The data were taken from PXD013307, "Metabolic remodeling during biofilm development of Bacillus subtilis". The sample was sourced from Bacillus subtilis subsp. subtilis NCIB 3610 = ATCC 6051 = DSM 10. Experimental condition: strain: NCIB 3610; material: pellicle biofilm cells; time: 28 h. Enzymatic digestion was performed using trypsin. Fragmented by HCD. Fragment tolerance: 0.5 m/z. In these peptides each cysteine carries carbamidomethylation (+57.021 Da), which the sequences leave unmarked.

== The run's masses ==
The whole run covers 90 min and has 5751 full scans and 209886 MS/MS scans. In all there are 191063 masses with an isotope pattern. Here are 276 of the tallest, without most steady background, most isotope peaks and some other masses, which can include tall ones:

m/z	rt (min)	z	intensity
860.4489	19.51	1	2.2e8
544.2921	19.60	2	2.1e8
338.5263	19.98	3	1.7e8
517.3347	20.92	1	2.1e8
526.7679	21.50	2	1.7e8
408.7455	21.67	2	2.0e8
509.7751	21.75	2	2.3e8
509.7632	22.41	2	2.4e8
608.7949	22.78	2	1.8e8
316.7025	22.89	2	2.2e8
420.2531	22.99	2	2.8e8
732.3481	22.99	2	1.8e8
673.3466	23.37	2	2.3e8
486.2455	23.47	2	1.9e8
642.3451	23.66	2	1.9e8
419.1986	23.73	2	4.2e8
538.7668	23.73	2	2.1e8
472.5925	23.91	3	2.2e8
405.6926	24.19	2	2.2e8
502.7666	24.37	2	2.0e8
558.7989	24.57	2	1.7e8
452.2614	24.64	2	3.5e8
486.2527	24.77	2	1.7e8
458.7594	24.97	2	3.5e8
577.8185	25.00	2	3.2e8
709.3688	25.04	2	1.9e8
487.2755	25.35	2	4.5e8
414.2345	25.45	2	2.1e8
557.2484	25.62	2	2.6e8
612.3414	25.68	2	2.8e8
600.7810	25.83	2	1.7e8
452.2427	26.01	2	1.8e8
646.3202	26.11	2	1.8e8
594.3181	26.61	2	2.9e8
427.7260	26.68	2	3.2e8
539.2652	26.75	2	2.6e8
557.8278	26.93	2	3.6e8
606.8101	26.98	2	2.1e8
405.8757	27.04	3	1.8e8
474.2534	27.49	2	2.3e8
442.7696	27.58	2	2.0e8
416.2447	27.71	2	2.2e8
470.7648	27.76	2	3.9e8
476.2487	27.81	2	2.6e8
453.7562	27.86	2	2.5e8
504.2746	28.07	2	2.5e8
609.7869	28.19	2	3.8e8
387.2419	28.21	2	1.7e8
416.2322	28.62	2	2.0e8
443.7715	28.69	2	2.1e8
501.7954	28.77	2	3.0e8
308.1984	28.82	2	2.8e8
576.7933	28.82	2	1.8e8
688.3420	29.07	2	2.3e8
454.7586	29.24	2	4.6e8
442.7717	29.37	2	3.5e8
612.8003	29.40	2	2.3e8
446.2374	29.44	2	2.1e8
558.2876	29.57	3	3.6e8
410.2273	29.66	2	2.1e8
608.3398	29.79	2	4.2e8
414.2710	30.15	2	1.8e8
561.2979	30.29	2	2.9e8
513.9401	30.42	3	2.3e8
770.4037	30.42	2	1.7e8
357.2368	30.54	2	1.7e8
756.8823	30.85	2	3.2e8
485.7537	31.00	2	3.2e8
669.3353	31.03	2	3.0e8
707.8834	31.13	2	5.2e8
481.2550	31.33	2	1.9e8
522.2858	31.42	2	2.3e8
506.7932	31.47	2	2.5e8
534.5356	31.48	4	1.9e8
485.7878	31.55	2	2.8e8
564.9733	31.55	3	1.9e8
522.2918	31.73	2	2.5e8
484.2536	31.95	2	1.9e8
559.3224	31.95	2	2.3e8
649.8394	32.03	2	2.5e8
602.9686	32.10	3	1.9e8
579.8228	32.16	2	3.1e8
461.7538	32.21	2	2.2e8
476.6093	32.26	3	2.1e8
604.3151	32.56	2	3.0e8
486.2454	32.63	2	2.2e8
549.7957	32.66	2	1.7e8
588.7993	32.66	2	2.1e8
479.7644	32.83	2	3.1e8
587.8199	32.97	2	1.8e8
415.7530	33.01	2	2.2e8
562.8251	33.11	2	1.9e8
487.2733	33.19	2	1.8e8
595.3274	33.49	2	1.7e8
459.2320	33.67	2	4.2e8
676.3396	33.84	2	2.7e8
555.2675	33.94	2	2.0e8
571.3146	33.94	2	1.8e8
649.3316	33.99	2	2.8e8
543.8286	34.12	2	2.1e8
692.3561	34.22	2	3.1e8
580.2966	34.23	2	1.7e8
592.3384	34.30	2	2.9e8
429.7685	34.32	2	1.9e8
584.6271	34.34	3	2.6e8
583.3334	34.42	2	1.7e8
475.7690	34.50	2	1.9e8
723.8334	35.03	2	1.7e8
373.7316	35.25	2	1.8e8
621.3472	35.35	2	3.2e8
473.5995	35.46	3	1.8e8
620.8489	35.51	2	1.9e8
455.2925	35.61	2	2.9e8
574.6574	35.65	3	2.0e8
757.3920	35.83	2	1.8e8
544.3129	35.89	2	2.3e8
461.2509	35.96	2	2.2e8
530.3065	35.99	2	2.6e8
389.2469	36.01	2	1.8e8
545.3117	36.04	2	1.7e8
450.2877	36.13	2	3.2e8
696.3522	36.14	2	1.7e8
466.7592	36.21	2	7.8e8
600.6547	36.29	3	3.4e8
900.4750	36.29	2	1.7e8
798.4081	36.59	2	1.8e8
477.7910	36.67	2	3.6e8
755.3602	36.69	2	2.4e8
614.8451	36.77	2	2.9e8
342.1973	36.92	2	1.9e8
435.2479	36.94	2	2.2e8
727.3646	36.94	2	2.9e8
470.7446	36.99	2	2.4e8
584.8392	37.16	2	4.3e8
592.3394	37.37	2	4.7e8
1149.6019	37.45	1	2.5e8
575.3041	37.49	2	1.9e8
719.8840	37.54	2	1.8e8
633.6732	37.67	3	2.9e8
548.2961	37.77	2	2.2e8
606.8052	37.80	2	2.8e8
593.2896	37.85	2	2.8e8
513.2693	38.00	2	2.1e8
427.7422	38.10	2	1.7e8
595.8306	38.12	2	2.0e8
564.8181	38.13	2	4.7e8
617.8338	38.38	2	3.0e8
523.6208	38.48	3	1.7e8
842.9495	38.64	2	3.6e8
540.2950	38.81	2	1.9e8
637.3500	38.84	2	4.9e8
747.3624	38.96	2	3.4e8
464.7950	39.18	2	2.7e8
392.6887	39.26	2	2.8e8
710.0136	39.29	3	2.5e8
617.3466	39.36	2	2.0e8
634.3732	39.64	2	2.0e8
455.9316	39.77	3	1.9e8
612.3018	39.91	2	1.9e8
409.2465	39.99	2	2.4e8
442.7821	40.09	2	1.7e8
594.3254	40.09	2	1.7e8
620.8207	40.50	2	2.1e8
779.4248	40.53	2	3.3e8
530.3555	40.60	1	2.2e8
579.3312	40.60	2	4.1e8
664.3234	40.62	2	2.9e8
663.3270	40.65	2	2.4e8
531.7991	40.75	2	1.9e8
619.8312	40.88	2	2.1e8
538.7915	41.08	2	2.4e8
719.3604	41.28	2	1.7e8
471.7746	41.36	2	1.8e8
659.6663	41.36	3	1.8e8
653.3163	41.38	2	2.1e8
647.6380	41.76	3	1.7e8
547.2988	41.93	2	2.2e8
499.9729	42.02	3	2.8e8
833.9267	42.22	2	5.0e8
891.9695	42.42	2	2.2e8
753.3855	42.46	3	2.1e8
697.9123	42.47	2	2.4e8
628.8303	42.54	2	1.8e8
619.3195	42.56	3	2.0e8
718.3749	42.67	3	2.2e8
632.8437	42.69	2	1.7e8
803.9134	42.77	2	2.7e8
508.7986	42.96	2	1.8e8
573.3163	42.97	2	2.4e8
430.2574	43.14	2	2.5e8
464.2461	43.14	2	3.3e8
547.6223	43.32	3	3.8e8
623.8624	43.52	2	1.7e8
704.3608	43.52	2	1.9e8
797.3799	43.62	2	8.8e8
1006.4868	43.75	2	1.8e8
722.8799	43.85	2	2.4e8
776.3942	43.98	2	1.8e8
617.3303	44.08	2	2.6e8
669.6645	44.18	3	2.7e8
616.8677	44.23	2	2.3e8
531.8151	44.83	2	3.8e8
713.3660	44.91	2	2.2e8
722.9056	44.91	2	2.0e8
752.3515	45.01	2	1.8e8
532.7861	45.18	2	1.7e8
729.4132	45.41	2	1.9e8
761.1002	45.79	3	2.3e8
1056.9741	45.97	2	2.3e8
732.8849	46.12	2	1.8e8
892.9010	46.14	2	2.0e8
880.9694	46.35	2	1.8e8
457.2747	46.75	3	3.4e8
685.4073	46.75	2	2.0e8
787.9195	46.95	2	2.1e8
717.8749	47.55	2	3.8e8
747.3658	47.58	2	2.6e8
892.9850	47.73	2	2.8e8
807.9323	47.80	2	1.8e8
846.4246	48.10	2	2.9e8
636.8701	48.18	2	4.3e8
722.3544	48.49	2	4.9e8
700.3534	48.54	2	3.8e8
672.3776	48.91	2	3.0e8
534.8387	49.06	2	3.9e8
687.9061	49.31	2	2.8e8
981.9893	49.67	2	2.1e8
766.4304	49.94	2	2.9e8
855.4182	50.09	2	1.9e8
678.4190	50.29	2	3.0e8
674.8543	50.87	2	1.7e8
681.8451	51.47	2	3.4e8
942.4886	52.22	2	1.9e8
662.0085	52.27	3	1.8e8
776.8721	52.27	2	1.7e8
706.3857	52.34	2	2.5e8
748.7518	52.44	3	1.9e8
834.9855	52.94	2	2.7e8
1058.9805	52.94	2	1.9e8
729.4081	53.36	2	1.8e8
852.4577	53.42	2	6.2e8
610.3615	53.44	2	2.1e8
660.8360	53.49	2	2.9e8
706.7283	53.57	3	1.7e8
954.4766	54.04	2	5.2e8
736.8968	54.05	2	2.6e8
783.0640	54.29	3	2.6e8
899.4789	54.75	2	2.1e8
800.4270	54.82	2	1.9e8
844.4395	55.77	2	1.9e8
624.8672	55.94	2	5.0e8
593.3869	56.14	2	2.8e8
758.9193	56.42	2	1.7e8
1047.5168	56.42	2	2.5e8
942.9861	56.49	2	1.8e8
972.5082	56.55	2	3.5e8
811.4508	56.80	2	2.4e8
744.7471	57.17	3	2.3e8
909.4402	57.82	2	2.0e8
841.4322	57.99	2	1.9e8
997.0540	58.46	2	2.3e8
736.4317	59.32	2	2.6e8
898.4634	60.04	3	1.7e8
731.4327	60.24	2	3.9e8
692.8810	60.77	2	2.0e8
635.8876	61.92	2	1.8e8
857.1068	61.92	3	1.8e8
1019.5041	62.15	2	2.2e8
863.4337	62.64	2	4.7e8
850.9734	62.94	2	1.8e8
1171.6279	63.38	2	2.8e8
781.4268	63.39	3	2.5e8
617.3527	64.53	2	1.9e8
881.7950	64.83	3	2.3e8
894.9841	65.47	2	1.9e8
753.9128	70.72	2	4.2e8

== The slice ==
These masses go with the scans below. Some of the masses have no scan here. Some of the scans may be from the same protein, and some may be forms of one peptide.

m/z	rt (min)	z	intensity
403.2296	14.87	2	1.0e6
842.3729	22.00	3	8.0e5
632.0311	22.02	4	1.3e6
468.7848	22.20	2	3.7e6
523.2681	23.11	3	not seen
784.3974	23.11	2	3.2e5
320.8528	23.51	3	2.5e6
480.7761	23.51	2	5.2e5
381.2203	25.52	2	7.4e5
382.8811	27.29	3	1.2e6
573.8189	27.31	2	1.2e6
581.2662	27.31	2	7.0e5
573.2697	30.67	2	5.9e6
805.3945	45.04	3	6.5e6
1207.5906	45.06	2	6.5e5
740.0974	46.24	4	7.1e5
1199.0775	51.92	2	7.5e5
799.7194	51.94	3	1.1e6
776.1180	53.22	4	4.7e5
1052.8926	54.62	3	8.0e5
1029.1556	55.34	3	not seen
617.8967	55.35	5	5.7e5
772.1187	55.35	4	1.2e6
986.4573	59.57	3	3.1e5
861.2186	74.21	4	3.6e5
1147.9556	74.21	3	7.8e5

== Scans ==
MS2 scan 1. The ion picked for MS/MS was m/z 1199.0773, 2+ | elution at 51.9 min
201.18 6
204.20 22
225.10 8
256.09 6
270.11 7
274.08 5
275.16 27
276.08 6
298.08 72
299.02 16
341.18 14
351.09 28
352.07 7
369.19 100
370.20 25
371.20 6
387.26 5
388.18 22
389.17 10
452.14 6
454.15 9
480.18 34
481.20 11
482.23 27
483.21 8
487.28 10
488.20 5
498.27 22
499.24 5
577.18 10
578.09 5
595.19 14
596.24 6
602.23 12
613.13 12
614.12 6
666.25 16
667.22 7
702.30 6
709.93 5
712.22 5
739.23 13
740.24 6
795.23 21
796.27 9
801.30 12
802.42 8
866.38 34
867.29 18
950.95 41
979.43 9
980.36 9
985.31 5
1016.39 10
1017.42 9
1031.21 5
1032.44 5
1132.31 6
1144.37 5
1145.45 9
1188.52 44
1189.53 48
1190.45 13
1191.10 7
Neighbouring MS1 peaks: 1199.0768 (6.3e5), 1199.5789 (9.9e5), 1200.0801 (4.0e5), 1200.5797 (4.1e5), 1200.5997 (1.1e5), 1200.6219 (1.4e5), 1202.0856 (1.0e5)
Peak identities: 204.20 y2 | 275.16 y3 | 388.18 y4 | 487.28 y5 | 602.23 y6 | 739.23 y7 | 1016.39 y9 | 1188.52 y11 | 709.93 y13++ | 950.95 y18++ | 225.10 b2 | 369.19 b4 | 498.27 b5 | 595.19 b6 | 666.25 b7 | 795.23 b8 | 866.38 b9 | 979.43 b10 | 351.09 b4-H2O | 480.18 b5-H2O | 577.18 b6-H2O | 341.18 a4 | 499.24 b5 isotope | 596.24 b6 isotope | 667.22 b7 isotope | 740.24 y7 isotope | 796.27 b8 isotope | 867.29 b9 isotope
Top hit: [Gln->pyro-Glu]-QLGSEPAEAIMVGDNYHDVLAGK
Match confidence: 0.99
Other candidates: n/a
Protein: Pyrophosphatase PpaX (ppaX, Q9JMQ2)

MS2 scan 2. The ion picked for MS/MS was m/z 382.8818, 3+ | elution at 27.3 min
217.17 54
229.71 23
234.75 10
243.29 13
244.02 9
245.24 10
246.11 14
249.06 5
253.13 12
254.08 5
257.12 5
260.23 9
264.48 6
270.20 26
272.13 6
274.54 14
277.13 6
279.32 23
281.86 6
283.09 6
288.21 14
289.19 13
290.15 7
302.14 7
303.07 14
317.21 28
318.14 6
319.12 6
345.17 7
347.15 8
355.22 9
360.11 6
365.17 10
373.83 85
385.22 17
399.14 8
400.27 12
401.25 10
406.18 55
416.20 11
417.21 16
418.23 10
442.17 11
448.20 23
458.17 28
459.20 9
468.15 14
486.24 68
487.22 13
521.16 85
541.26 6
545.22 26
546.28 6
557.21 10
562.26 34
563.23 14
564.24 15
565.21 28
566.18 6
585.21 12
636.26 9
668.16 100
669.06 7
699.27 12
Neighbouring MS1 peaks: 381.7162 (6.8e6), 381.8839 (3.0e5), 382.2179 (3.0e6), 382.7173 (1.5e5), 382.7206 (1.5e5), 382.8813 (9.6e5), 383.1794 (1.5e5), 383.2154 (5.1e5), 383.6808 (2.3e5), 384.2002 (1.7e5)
Peak identities: 260.23 y2 | 317.21 y3 | 448.20 y4 | 562.26 y5 | 281.86 y5++ | 270.20 b2 | 385.22 b3 | 486.24 b4 | 699.27 b6 | 253.13 b2-NH3 | 487.22 b4 isotope | 563.23 y5 isotope
Top hit: LRDTVNMGLK
Match confidence: 0.99
Other candidates: n/a
Protein: Pyrophosphatase PpaX (ppaX, Q9JMQ2)

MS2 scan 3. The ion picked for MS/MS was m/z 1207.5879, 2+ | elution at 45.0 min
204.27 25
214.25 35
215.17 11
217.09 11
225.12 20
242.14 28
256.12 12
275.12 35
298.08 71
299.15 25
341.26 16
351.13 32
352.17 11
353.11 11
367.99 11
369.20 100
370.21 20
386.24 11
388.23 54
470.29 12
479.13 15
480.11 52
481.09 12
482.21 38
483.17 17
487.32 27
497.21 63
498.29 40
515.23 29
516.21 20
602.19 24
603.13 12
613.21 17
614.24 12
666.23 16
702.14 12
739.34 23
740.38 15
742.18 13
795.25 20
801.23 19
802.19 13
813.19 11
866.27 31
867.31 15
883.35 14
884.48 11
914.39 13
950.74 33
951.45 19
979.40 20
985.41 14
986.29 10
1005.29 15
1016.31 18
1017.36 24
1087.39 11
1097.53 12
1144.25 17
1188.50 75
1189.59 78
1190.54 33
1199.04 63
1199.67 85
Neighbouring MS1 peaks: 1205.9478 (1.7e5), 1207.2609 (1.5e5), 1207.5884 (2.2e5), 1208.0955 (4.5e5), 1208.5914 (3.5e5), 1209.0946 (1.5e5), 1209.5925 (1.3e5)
Relative to scan 1, this peptide measures about 17.02 Da heavier. Recurring here: that scan's y3, y4, y5, y6, y7, y11 and y18++. Shifted by that mass: that scan's b2 to 242.14, b4 to 386.24, b5 to 515.23, b9 to 883.35.
Peak identities: 275.12 y3 | 388.23 y4 | 487.32 y5 | 602.19 y6 | 739.34 y7 | 1188.50 y11 | 950.74 y18++ | 242.14 b2 | 299.15 b3 | 386.24 b4 | 515.23 b5 | 883.35 b9 | 470.29 y5-NH3 | 225.12 b2-NH3 | 369.20 b4-NH3 | 497.21 b5-H2O | 666.23 b7-NH3 | 795.25 b8-NH3 | 979.40 b10-NH3 | 214.25 a2 | 866.27 b9-NH3 or y16++ | 1199.04 parent-H2O++ | 603.13 y6 isotope
Top hit: QLGSEPAEAIMVGDNYHDVLAGK
Match confidence: 0.99
Other candidates: n/a
Protein: Pyrophosphatase PpaX (ppaX, Q9JMQ2)

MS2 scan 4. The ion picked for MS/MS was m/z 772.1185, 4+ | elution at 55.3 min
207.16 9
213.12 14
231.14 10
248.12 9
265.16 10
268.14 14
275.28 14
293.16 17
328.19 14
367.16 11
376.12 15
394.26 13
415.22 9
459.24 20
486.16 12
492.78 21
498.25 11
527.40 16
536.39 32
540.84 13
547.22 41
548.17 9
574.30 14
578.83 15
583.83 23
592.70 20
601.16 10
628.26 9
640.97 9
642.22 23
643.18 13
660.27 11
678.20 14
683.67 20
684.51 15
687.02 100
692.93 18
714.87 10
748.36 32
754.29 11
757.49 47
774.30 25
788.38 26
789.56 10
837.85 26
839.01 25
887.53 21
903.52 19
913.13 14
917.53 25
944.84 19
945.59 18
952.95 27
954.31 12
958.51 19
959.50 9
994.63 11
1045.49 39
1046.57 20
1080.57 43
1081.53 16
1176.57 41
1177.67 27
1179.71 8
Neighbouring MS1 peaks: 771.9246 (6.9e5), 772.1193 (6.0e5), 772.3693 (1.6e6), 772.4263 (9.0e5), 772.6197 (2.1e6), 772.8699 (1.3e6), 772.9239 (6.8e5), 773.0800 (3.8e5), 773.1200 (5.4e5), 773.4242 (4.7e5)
Peak identities: 275.28 y2 | 459.24 y4 | 574.30 y5 | 687.02 y6 | 788.38 y7 | 917.53 y8 | 1080.57 y9 | 540.84 y9++ | 1179.71 y10 | 640.97 y11++ | 486.16 b4 | 601.16 b5 | 492.78 b8++ | 536.39 b9++ | 592.70 b10++ | 642.22 b11++ | 692.93 b12++ | 757.49 b13++ | 903.52 b15++ | 954.31 b16++ | 748.36 b13-H2O++ | 789.56 y7 isotope | 1081.53 y9 isotope
Top hit: AYNHDMHDSLVTEYETVYETLDALKK
Match confidence: 0.99
Other candidates: n/a
Protein: Pyrophosphatase PpaX (ppaX, Q9JMQ2)

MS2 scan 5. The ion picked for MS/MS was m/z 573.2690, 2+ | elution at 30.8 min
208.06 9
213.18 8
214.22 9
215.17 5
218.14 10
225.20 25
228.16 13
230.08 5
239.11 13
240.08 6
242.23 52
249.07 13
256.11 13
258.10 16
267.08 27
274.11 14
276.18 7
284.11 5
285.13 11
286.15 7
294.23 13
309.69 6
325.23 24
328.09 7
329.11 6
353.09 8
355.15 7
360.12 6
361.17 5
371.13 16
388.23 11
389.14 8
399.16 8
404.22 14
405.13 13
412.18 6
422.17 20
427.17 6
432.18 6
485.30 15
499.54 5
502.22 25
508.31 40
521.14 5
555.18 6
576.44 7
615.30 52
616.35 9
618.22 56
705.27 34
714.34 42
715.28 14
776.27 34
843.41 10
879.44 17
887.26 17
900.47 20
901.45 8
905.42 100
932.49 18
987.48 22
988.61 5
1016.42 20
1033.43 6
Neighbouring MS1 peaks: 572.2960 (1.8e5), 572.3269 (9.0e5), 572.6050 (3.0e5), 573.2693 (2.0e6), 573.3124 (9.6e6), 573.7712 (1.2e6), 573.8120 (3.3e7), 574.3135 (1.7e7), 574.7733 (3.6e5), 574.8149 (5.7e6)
Peak identities: 276.18 y2 | 879.44 y7 | 267.08 b2 | 258.10 y2-H2O | 502.22 y4-H2O | 249.07 b2-H2O | 239.11 a2
Top hit: HEPDFMLEK
Match confidence: 0.90
Other candidates: n/a
Protein: Pyrophosphatase PpaX (ppaX, Q9JMQ2)

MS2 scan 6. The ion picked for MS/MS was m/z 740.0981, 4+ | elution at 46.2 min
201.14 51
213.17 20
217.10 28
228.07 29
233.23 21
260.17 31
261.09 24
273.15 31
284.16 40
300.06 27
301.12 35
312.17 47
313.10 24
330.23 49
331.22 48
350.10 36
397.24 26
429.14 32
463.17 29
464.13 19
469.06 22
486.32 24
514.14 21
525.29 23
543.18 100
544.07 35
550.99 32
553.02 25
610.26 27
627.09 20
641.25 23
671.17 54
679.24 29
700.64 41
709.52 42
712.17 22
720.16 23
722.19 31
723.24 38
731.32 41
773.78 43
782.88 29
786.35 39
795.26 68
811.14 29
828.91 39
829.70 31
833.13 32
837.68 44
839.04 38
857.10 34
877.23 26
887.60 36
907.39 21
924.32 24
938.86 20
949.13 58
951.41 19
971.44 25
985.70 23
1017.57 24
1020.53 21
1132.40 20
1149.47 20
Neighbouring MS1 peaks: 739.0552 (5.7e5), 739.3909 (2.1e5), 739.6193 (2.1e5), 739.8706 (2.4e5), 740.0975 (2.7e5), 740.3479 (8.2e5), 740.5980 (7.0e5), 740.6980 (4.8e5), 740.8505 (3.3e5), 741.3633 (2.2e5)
Peak identities: 260.17 y2 | 641.25 y11++ | 723.24 y12++ | 887.60 y15++ | 486.32 b4 | 301.12 b5++ | 839.04 b14++ | 1149.47 b19++ | 217.10 b2-H2O
Top hit: AYNHDMHDSLVTEYETVYETLDALK
Match confidence: 0.90
Other candidates: n/a
Protein: Pyrophosphatase PpaX (ppaX, Q9JMQ2)

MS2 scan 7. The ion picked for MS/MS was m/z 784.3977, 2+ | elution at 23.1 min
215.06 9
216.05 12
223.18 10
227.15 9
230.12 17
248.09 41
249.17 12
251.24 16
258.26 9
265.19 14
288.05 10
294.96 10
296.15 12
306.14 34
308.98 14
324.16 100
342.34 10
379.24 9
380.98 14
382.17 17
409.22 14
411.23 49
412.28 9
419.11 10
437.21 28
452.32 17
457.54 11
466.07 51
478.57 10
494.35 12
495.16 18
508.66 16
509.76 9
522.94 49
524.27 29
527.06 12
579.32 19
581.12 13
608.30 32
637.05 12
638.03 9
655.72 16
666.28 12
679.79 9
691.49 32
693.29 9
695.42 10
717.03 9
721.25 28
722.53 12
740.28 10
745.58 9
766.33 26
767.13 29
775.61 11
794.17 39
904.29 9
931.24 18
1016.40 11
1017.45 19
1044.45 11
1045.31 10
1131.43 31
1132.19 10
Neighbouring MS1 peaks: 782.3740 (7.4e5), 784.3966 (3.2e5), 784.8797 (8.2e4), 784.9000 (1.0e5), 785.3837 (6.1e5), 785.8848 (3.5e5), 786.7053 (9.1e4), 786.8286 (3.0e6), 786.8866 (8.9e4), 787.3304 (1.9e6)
Peak identities: 248.09 y2 | 411.23 y3 | 524.27 y4 | 1017.45 y8 | 1131.43 y9 | 691.49 y11++ | 324.16 b3 | 437.21 b4 | 666.28 b6 | 794.17 b7 | 931.24 b8 | 466.07 b8++ | 1044.45 b9 | 522.94 b9++ | 230.12 y2-H2O | 306.14 b3-H2O | 419.11 b4-H2O | 296.15 a3 | 409.22 a4 | 775.61 parent-H2O++ | 412.28 y3 isotope
Top hit: GEHINDQHIIYTK
Match confidence: 0.99
Other candidates: n/a
Protein: Diacylglycerol kinase (dagK, O31502)

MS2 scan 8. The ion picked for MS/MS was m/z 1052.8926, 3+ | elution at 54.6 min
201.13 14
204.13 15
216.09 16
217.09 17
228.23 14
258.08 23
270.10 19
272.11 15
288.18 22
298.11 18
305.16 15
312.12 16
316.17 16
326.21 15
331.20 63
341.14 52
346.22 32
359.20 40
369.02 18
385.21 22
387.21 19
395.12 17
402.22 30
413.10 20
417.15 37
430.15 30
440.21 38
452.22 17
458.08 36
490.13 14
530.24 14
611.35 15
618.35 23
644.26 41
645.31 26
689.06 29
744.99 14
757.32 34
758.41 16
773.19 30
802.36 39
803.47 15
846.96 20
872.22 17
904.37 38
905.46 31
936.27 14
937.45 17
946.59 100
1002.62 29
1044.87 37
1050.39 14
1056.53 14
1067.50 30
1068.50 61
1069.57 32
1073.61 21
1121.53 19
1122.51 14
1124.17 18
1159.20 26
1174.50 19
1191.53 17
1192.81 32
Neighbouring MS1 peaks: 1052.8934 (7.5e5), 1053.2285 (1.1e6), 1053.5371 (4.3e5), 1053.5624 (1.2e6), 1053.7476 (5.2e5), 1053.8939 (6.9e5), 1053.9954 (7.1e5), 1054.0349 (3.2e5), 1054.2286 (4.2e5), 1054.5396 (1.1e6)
Peak identities: 346.22 y4 | 417.15 y5 | 530.24 y6 | 644.26 y7 | 757.32 y8 | 904.37 y9 | 1067.50 y10 | 1044.87 y20++ | 258.08 b3 | 359.20 b4 | 458.08 b5 | 1068.50 b11 | 846.96 b17++ | 272.11 y3-NH3 | 744.99 b15-H2O++ | 1191.53 b23-H2O++ | 758.41 y8 isotope | 1069.57 b11 isotope
Top hit: AADTVINGVARPIDIGQVNGQYFINIAGGGR
Match confidence: 0.90
Other candidates: n/a
Protein: Diacylglycerol kinase (dagK, O31502)

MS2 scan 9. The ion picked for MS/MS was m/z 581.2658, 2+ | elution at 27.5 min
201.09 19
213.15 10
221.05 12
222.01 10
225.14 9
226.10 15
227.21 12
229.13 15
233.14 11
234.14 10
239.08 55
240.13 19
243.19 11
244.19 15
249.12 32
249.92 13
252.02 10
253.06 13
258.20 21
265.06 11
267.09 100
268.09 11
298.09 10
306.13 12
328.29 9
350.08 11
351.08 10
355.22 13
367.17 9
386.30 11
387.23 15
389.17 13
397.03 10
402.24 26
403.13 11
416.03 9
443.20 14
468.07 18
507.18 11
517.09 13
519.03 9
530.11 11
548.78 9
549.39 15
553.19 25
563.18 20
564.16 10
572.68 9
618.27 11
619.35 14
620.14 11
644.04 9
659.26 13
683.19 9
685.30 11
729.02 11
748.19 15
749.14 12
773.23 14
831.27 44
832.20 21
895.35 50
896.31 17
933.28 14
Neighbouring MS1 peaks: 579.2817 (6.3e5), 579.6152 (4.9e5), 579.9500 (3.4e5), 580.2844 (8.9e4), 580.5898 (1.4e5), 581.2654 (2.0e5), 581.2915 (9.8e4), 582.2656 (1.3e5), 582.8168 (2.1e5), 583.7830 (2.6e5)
Peak identities: 389.17 y3 | 683.19 y5 | 895.35 y7 | 267.09 b2 | 773.23 b6 | 249.12 b2-H2O | 239.08 a2 | 896.31 y7 isotope
Top hit: HEPDFM[Oxidation]LEK
Match confidence: 0.95
Other candidates: n/a
Protein: Pyrophosphatase PpaX (ppaX, Q9JMQ2)

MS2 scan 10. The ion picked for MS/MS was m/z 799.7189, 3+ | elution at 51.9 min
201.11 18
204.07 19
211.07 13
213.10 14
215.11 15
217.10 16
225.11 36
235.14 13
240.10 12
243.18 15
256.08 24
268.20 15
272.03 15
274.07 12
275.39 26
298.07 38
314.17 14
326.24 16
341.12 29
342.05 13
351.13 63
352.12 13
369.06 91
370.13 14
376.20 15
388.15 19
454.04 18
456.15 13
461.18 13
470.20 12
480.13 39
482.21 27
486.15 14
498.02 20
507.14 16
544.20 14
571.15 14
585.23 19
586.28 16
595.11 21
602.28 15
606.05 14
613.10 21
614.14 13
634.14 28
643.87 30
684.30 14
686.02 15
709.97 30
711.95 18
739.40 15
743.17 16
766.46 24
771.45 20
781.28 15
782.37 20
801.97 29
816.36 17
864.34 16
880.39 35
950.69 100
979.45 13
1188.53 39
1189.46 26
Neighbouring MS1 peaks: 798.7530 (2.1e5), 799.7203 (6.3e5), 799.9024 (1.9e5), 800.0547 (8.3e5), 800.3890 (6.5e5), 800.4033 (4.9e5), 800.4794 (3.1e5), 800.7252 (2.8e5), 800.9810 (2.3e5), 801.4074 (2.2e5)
The same neutral mass as scan 1, in a different charge state and at about the same time. The peaks in common include scan 1's b10, y2, y4, y6, y7, y11, y13++ and y18++.
Peak identities: 204.07 y2 | 388.15 y4 | 602.28 y6 | 739.40 y7 | 1188.53 y11 | 709.97 y13++ | 766.46 y14++ | 801.97 y15++ | 950.69 y18++ | 225.11 b2 | 369.06 b4 | 498.02 b5 | 595.11 b6 | 298.07 b6++ | 979.45 b10 | 585.23 y6-NH3 | 351.13 b4-H2O | 480.13 b5-H2O | 470.20 y5-NH3 or a5 | 634.14 y18+++ or b13++ | 352.12 b4-H2O isotope | 370.13 b4 isotope | 1189.46 y11 isotope
Top hit: [Gln->pyro-Glu]-QLGSEPAEAIMVGDNYHDVLAGK
Match confidence: 0.99
Other candidates: n/a
Protein: Pyrophosphatase PpaX (ppaX, Q9JMQ2)

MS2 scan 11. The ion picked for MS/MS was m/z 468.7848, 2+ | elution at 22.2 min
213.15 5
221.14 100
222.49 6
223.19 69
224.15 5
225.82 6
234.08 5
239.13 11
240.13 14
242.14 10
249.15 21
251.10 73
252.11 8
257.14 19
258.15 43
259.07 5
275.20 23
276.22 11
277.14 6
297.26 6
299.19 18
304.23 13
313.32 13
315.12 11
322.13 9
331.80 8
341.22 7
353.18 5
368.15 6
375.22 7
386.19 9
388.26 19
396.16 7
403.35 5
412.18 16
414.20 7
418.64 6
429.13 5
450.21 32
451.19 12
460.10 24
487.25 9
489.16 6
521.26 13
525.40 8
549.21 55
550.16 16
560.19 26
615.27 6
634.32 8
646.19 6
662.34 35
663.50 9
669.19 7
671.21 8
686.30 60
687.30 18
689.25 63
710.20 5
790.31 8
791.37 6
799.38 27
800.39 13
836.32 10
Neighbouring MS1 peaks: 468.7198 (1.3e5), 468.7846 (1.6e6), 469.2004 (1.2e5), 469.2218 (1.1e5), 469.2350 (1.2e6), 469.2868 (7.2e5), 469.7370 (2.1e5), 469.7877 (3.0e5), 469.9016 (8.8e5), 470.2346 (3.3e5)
Peak identities: 275.20 y2 | 388.26 y3 | 487.25 y4 | 615.27 y5 | 686.30 y6 | 799.38 y7 | 251.10 b2 | 322.13 b3 | 450.21 b4 | 549.21 b5 | 662.34 b6 | 790.31 b7 | 257.14 y2-H2O | 304.23 b3-H2O | 223.19 a2 | 451.19 b4 isotope | 550.16 b5 isotope | 663.50 b6 isotope | 687.30 y6 isotope | 800.39 y7 isotope
Top hit: HLAQVLQK
Match confidence: 0.99
Other candidates: n/a
Protein: Diacylglycerol kinase (dagK, O31502)

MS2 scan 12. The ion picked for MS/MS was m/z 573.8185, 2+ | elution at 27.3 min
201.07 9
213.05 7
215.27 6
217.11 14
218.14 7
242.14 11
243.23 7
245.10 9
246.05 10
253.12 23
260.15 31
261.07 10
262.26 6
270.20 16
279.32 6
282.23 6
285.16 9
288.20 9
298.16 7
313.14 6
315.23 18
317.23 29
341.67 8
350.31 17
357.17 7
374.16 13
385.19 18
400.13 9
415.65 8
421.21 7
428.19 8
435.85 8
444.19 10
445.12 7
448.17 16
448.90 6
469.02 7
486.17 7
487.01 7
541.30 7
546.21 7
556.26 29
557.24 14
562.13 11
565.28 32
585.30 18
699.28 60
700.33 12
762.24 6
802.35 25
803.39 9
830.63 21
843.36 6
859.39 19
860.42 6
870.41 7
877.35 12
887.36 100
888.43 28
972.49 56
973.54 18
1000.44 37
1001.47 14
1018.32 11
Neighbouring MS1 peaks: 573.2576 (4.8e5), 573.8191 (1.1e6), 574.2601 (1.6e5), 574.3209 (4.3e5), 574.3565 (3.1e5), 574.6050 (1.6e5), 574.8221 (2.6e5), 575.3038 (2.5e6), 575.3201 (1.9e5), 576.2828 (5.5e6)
Same neutral mass as scan 2, in a different charge state and at about the same time. The peaks in common include that scan's b2, b3, b4, b6, y2, y3, y4 and y5.
Peak identities: 260.15 y2 | 317.23 y3 | 448.17 y4 | 562.13 y5 | 762.24 y7 | 877.35 y8 | 270.20 b2 | 385.19 b3 | 486.17 b4 | 585.30 b5 | 699.28 b6 | 350.31 b6++ | 415.65 b7++ | 887.36 b8 | 444.19 b8++ | 1000.44 b9 | 253.12 b2-NH3 | 870.41 b8-NH3 | 357.17 a3 | 802.35 a7 | 972.49 a9 | 242.14 a2 or y2-H2O | 859.39 y8-H2O or a8 | 700.33 b6 isotope | 888.43 b8 isotope | 1001.47 b9 isotope
Top hit: LRDTVNMGLK
Match confidence: 0.99
Other candidates: n/a
Protein: Pyrophosphatase PpaX (ppaX, Q9JMQ2)

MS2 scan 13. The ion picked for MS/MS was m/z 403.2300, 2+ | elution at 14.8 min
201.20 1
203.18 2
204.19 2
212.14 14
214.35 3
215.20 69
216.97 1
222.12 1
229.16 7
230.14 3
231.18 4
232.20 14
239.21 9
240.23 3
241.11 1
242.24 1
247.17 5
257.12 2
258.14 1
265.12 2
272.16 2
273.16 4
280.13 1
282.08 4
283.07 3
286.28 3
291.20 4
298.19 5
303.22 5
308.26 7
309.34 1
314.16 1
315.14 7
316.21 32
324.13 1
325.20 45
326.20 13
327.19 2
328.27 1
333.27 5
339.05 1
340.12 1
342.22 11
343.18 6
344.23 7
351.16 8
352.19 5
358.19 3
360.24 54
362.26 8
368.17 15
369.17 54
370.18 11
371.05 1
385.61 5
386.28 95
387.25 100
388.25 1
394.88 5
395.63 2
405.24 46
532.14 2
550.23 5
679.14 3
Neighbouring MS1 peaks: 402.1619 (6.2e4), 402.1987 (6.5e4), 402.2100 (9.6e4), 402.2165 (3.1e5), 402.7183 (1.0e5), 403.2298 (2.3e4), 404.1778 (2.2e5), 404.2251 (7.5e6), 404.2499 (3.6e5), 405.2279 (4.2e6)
Peak identities: no ion series assigned
Top hit: unidentified

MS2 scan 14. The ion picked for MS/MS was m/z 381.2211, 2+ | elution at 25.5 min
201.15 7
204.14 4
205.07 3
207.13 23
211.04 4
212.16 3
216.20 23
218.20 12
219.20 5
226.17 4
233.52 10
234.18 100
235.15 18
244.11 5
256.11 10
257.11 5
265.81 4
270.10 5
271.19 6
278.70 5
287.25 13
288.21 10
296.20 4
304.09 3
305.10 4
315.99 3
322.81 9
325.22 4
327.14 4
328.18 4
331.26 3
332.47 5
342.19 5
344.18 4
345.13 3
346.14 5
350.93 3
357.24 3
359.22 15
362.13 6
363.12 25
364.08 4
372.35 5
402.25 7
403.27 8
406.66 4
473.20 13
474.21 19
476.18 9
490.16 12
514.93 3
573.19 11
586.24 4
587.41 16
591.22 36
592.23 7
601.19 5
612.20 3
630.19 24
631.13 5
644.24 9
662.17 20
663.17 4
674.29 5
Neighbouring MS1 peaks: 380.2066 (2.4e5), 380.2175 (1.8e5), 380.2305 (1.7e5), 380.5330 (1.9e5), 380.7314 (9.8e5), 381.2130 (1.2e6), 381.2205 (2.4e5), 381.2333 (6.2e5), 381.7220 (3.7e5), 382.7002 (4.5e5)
Peak identities: 359.22 y3 | 490.16 y4 | 591.22 y5 | 662.17 y6 | 403.27 b4 | 474.21 b5 | 587.41 b6 | 271.19 y2-NH3 | 473.20 y4-NH3 | 244.11 a3 | 592.23 y5 isotope | 663.17 y6 isotope
Top hit: VATMALR
Match confidence: 0.99
Other candidates: n/a
Protein: Diacylglycerol kinase (dagK, O31502)

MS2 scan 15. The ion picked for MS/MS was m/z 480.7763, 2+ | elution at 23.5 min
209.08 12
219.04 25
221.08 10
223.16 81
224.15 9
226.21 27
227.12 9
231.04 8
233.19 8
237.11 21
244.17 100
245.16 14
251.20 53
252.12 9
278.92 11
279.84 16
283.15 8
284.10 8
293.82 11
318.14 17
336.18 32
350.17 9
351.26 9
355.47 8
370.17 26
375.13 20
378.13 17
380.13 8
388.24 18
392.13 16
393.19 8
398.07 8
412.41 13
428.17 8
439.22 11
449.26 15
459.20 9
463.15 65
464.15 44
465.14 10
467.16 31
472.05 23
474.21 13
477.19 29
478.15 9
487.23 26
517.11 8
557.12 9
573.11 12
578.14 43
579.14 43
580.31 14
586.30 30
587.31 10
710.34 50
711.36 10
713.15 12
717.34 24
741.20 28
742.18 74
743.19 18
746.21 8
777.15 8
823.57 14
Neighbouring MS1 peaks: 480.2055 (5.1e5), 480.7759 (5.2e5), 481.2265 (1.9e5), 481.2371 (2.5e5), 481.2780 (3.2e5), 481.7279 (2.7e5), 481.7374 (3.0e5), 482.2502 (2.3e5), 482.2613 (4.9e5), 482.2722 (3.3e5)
Peak identities: 244.17 y2 | 375.13 y3 | 474.21 y4 | 710.34 y6 | 823.57 y7 | 412.41 y7++ | 251.20 b2 | 388.24 b3 | 487.23 b4 | 586.30 b5 | 717.34 b6 | 233.19 b2-H2O | 370.17 b3-H2O | 223.16 a2 | 587.31 b5 isotope | 711.36 y6 isotope
Top hit: HIHVVMPK
Match confidence: 0.99
Other candidates: n/a
Protein: Diacylglycerol kinase (dagK, O31502)

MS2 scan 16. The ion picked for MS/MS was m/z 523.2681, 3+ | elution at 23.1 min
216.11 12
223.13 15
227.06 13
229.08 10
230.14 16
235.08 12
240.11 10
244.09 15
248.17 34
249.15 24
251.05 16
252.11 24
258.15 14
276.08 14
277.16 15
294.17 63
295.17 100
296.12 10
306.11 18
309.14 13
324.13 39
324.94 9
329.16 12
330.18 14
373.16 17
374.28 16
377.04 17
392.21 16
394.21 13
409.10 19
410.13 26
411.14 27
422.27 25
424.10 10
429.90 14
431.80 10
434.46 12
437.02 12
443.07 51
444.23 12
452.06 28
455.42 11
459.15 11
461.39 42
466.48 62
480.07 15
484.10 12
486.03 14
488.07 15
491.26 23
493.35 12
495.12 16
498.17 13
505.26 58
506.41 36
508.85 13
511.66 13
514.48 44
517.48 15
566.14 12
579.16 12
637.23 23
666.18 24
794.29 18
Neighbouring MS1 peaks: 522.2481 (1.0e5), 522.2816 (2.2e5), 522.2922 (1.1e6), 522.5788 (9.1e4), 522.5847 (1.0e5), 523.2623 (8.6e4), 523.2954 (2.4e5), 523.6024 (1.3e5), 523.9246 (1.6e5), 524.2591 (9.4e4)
The same neutral mass as scan 7, at another charge and at about the same time. Recurring here: that scan's b3, b4, b6, b7, b8++, y2 and y3.
Peak identities: 248.17 y2 | 411.14 y3 | 637.23 y5 | 566.14 y9++ | 461.39 y11+++ | 324.13 b3 | 437.02 b4 | 666.18 b6 | 794.29 b7 | 466.48 b8++ | 579.16 b10++ | 517.48 parent-H2O+++
Top hit: GEHINDQHIIYTK
Match confidence: 0.99
Other candidates: n/a
Protein: Diacylglycerol kinase (dagK, O31502)

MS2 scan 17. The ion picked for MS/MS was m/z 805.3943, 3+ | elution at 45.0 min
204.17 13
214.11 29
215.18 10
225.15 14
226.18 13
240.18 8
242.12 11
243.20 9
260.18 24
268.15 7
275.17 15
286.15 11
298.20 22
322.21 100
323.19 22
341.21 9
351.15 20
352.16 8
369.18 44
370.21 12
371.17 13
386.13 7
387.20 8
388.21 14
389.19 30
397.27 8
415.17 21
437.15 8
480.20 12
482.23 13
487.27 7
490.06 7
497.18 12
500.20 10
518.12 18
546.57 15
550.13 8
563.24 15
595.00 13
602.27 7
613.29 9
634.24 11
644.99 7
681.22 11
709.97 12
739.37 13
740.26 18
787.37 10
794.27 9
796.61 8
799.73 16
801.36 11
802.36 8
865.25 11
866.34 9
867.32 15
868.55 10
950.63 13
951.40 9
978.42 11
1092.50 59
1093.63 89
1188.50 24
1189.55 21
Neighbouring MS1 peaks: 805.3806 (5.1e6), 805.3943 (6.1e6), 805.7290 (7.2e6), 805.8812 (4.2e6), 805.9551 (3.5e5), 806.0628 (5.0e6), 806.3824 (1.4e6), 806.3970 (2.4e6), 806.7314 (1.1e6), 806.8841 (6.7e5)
The same neutral mass as scan 3, at another charge and at about the same time. Shared peaks include scan 3's b4, y3, y4, y5, y6, y7, y11 and y18++.
Peak identities: 204.17 y2 | 275.17 y3 | 388.21 y4 | 487.27 y5 | 602.27 y6 | 739.37 y7 | 1188.50 y11 | 595.00 y11++ | 709.97 y13++ | 950.63 y18++ | 242.12 b2 | 386.13 b4 | 371.17 y4-NH3 | 225.15 b2-NH3 | 369.18 b4-NH3 | 497.18 b5-H2O | 794.27 b8-H2O | 978.42 b10-H2O | 214.11 a2 | 799.73 parent-H2O+++ | 370.21 b4-NH3 isotope | 1189.55 y11 isotope
Top hit: QLGSEPAEAIMVGDNYHDVLAGK
Match confidence: 0.99
Other candidates: n/a
Protein: Pyrophosphatase PpaX (ppaX, Q9JMQ2)

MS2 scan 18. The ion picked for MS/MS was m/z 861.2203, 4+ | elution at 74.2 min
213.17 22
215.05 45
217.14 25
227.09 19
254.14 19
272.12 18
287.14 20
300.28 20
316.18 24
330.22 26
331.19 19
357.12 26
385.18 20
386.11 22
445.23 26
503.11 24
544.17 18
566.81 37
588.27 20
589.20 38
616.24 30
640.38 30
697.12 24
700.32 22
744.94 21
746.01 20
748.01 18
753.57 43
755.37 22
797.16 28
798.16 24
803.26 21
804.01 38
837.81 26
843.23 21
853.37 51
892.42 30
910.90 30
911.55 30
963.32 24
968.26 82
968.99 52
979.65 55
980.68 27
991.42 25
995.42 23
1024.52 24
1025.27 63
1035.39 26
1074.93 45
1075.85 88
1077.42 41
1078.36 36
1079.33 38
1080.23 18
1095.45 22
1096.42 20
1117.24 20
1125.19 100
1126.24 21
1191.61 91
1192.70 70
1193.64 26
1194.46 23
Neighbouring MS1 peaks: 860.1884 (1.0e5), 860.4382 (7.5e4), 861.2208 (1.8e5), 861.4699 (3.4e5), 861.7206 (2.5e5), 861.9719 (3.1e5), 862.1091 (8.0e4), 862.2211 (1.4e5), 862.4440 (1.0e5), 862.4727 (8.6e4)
Peak identities: 753.57 y7 | 979.65 y9 | 1191.61 y11 | 853.37 y16++ | 910.90 y17++ | 968.26 y18++ | 1024.52 y19++ | 1074.93 y20++ | 215.05 b2 | 272.12 b3 | 385.18 b4 | 1095.45 b10 | 254.14 b3-H2O | 700.32 b7-H2O | 1117.24 b21-H2O++ | 980.68 y9 isotope | 1192.70 y11 isotope
Top hit: LTGIGEFFETVVTLDDVTNAKPDPEPVLLALK
Match confidence: 0.90
Other candidates: n/a
Protein: Pyrophosphatase PpaX (ppaX, Q9JMQ2)

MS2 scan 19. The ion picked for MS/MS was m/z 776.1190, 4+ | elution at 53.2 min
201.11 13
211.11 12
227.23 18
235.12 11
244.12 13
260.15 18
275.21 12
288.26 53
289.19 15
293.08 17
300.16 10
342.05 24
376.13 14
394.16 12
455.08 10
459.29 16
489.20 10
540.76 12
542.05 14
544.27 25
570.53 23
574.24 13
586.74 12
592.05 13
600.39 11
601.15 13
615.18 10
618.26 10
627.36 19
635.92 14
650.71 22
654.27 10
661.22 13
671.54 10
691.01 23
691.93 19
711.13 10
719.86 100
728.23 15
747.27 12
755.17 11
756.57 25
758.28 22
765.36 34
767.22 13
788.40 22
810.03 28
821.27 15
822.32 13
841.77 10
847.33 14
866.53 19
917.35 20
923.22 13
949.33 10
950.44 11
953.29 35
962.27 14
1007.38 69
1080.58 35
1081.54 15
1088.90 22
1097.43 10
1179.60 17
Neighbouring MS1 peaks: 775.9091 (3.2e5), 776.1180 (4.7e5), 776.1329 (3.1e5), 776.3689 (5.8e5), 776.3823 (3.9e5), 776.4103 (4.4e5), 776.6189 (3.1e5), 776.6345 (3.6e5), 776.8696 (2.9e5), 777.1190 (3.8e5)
Relative to scan 4, the neutral mass is about 16.00 Da heavier. The peaks in common include scan 4's y2, y4, y5, y7, y8, y9, y9++ and y10. Moved by the same mass, divided by the ion's charge: that scan's b9++ to 544.27, b13++ to 765.36.
Peak identities: 275.21 y2 | 459.29 y4 | 574.24 y5 | 788.40 y7 | 917.35 y8 | 1080.58 y9 | 540.76 y9++ | 1179.60 y10 | 235.12 b2 | 601.15 b5 | 544.27 b9++ | 765.36 b13++ | 847.33 b14++ | 953.29 b16-H2O++ or b16-NH3++ | 1081.54 y9 isotope
Top hit: AYNHDM[Oxidation]HDSLVTEYETVYETLDALKK
Match confidence: 0.99
Other candidates: n/a
Protein: Pyrophosphatase PpaX (ppaX, Q9JMQ2)

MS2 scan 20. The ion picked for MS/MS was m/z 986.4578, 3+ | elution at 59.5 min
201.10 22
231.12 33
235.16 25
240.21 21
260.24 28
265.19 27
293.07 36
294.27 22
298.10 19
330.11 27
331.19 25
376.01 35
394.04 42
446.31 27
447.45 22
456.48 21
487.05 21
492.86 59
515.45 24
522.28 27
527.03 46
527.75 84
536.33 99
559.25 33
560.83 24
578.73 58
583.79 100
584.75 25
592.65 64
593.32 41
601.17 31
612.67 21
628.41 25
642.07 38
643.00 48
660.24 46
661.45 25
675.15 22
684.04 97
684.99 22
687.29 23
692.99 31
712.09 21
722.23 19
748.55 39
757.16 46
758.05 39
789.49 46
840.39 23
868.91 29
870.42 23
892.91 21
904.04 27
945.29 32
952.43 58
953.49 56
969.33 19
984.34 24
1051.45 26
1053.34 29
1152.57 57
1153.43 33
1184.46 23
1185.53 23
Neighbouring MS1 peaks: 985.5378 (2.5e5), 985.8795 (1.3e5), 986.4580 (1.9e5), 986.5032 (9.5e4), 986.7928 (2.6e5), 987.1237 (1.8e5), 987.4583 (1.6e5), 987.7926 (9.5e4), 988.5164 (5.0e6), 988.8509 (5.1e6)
Against scan 4, this peptide measures about 128.09 Da lighter. Shared peaks include that scan's b5, b8++, b9++, b10++, b12++ and b13++. Shifted by that mass: that scan's y4 to 331.19 (y3 here), y5 to 446.31 (y4 here), y6 to 559.25 (y5 here), y7 to 660.24 (y6 here), y8 to 789.49 (y7 here).
Peak identities: 260.24 y2 | 331.19 y3 | 446.31 y4 | 559.25 y5 | 660.24 y6 | 789.49 y7 | 952.43 y8 | 1051.45 y9 | 1152.57 y10 | 601.17 b5 | 984.34 b8 | 492.86 b8++ | 536.33 b9++ | 1184.46 b10 | 592.65 b10++ | 692.99 b12++ | 757.16 b13++ | 1053.34 b9-H2O | 870.42 y22+++ or b22-H2O+++ | 1153.43 y10 isotope
Top hit: AYNHDMHDSLVTEYETVYETLDALK
Match confidence: 0.99
Other candidates: n/a
Protein: Pyrophosphatase PpaX (ppaX, Q9JMQ2)

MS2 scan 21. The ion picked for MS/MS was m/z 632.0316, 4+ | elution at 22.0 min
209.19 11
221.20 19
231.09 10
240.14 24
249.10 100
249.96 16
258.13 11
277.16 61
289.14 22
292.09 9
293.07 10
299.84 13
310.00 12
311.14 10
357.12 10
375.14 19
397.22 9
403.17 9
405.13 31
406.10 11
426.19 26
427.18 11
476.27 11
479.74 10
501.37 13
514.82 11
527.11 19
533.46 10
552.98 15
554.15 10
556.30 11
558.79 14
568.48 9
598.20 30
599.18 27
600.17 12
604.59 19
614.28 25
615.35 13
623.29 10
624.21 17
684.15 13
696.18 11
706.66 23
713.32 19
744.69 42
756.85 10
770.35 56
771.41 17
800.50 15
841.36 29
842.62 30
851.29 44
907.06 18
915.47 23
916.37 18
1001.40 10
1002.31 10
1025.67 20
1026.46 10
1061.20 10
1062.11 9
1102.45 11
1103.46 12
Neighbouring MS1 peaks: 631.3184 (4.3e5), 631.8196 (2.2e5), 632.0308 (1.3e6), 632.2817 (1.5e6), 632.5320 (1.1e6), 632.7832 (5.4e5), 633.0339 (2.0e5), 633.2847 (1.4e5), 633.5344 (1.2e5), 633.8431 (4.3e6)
Peak identities: 289.14 y3 | 426.19 y4 | 527.11 y5 | 598.20 y6 | 299.84 y6++ | 713.32 y7 | 357.12 y7++ | 770.35 y8 | 841.36 y9 | 1001.40 y10 | 501.37 y10++ | 1102.45 y11 | 756.85 y15++ | 800.50 y16++ | 851.29 y17++ | 915.47 y18++ | 1025.67 y20++ | 1061.20 y21++ | 277.16 b2 | 405.13 b3 | 476.27 b4 | 696.18 b6 | 249.10 a2 | 406.10 b3 isotope | 771.41 y8 isotope
Top hit: FEQAGYETSTHATTCAGDATHAAK
Match confidence: 0.99
Other candidates: n/a
Protein: Diacylglycerol kinase (dagK, O31502)

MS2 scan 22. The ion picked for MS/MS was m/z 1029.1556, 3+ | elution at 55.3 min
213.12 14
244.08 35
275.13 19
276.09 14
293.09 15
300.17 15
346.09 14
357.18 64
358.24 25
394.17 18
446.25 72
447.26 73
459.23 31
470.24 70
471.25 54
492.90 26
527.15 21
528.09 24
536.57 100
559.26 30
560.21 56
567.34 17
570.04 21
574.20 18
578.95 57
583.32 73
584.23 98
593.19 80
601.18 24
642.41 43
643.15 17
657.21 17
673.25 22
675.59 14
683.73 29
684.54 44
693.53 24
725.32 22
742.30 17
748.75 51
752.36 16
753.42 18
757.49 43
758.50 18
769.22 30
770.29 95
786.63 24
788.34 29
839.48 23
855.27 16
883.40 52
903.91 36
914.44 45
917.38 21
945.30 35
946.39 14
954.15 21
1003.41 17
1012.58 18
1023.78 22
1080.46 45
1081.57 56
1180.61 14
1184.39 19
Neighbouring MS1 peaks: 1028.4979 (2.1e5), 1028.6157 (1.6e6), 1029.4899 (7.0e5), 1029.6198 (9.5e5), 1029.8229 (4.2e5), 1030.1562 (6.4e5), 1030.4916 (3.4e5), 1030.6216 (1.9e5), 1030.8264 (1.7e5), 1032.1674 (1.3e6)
The same neutral mass as scan 4, at another charge and at about the same time. Shared peaks include scan 4's b13++, b16++, y2, y4, y5, y7, y8 and y9.
Peak identities: 275.13 y2 | 459.23 y4 | 574.20 y5 | 788.34 y7 | 917.38 y8 | 1080.46 y9 | 601.18 b5 | 492.90 b8++ | 536.57 b9++ | 1184.39 b10 | 642.41 b11++ | 757.49 b13++ | 954.15 b16++ | 1003.41 b17++
Top hit: AYNHDMHDSLVTEYETVYETLDALKK
Match confidence: 0.99
Other candidates: n/a
Protein: Pyrophosphatase PpaX (ppaX, Q9JMQ2)

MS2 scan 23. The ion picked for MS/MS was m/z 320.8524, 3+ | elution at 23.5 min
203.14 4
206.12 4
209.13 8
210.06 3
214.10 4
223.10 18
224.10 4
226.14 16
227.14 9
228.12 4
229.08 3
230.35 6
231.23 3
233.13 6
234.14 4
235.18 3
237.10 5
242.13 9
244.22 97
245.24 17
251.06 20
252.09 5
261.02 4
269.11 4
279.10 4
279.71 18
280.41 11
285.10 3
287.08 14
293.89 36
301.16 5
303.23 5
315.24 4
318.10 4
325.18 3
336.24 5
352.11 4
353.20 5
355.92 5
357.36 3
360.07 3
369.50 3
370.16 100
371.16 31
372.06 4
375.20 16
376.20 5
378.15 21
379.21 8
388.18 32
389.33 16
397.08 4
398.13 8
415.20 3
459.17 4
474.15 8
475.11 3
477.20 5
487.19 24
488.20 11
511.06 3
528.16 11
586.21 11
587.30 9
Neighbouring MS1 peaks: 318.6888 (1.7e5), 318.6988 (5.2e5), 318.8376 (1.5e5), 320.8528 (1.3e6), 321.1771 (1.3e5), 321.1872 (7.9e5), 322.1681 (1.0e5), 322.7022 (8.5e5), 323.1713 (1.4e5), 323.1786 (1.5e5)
Same neutral mass as scan 15, at another charge and at about the same time. Recurring here: scan 15's b2, b3, b4, b5, y3 and y4.
Peak identities: 375.20 y3 | 474.15 y4 | 287.08 y5++ | 251.06 b2 | 388.18 b3 | 487.19 b4 | 586.21 b5 | 293.89 b5++ | 226.14 y2-H2O | 370.16 b3-H2O | 223.10 a2 | 244.22 y2 or b4++ | 371.16 b3-H2O isotope | 376.20 y3 isotope | 475.11 y4 isotope | 488.20 b4 isotope
Top hit: HIHVVMPK
Match confidence: 0.99
Other candidates: n/a
Protein: Diacylglycerol kinase (dagK, O31502)

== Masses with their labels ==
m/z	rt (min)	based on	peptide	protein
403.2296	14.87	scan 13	unknown	-
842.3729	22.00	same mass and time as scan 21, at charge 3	FEQAGYETSTHATTCAGDATHAAK	dagK
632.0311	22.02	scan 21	FEQAGYETSTHATTCAGDATHAAK	dagK
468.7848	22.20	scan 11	HLAQVLQK	dagK
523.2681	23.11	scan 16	GEHINDQHIIYTK	dagK
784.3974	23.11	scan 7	GEHINDQHIIYTK	dagK
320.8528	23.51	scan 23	HIHVVMPK	dagK
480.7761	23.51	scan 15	HIHVVMPK	dagK
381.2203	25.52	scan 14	VATMALR	dagK
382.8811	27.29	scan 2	LRDTVNMGLK	ppaX
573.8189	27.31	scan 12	LRDTVNMGLK	ppaX
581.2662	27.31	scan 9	HEPDFM[Oxidation]LEK	ppaX
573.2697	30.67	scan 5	HEPDFMLEK	ppaX
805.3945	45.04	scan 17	QLGSEPAEAIMVGDNYHDVLAGK	ppaX
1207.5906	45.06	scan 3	QLGSEPAEAIMVGDNYHDVLAGK	ppaX
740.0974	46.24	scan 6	AYNHDMHDSLVTEYETVYETLDALK	ppaX
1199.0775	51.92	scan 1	[Gln->pyro-Glu]-QLGSEPAEAIMVGDNYHDVLAGK	ppaX
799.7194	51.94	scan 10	[Gln->pyro-Glu]-QLGSEPAEAIMVGDNYHDVLAGK	ppaX
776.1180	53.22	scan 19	AYNHDM[Oxidation]HDSLVTEYETVYETLDALKK	ppaX
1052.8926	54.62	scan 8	AADTVINGVARPIDIGQVNGQYFINIAGGGR	dagK
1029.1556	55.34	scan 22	AYNHDMHDSLVTEYETVYETLDALKK	ppaX
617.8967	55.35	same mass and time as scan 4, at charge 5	AYNHDMHDSLVTEYETVYETLDALKK	ppaX
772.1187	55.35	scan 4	AYNHDMHDSLVTEYETVYETLDALKK	ppaX
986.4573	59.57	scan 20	AYNHDMHDSLVTEYETVYETLDALK	ppaX
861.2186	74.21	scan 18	LTGIGEFFETVVTLDDVTNAKPDPEPVLLALK	ppaX
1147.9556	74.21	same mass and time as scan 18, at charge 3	LTGIGEFFETVVTLDDVTNAKPDPEPVLLALK	ppaX

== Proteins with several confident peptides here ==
- Scans 1, 2, 3, 4, 5, 6, 9, 10, 12, 17, 18, 19, 20 and 22: 6 peptides of Pyrophosphatase PpaX (ppaX, Q9JMQ2). These scans cover residues 74-99, 111-175 and 197-205 of its 216 residues.
- Scans 7, 8, 11, 14, 15, 16, 21 and 23: 6 peptides of Diacylglycerol kinase (dagK, O31502). These scans cover residues 20-51, 111-141, 235-254 and 288-295 of its 303 residues.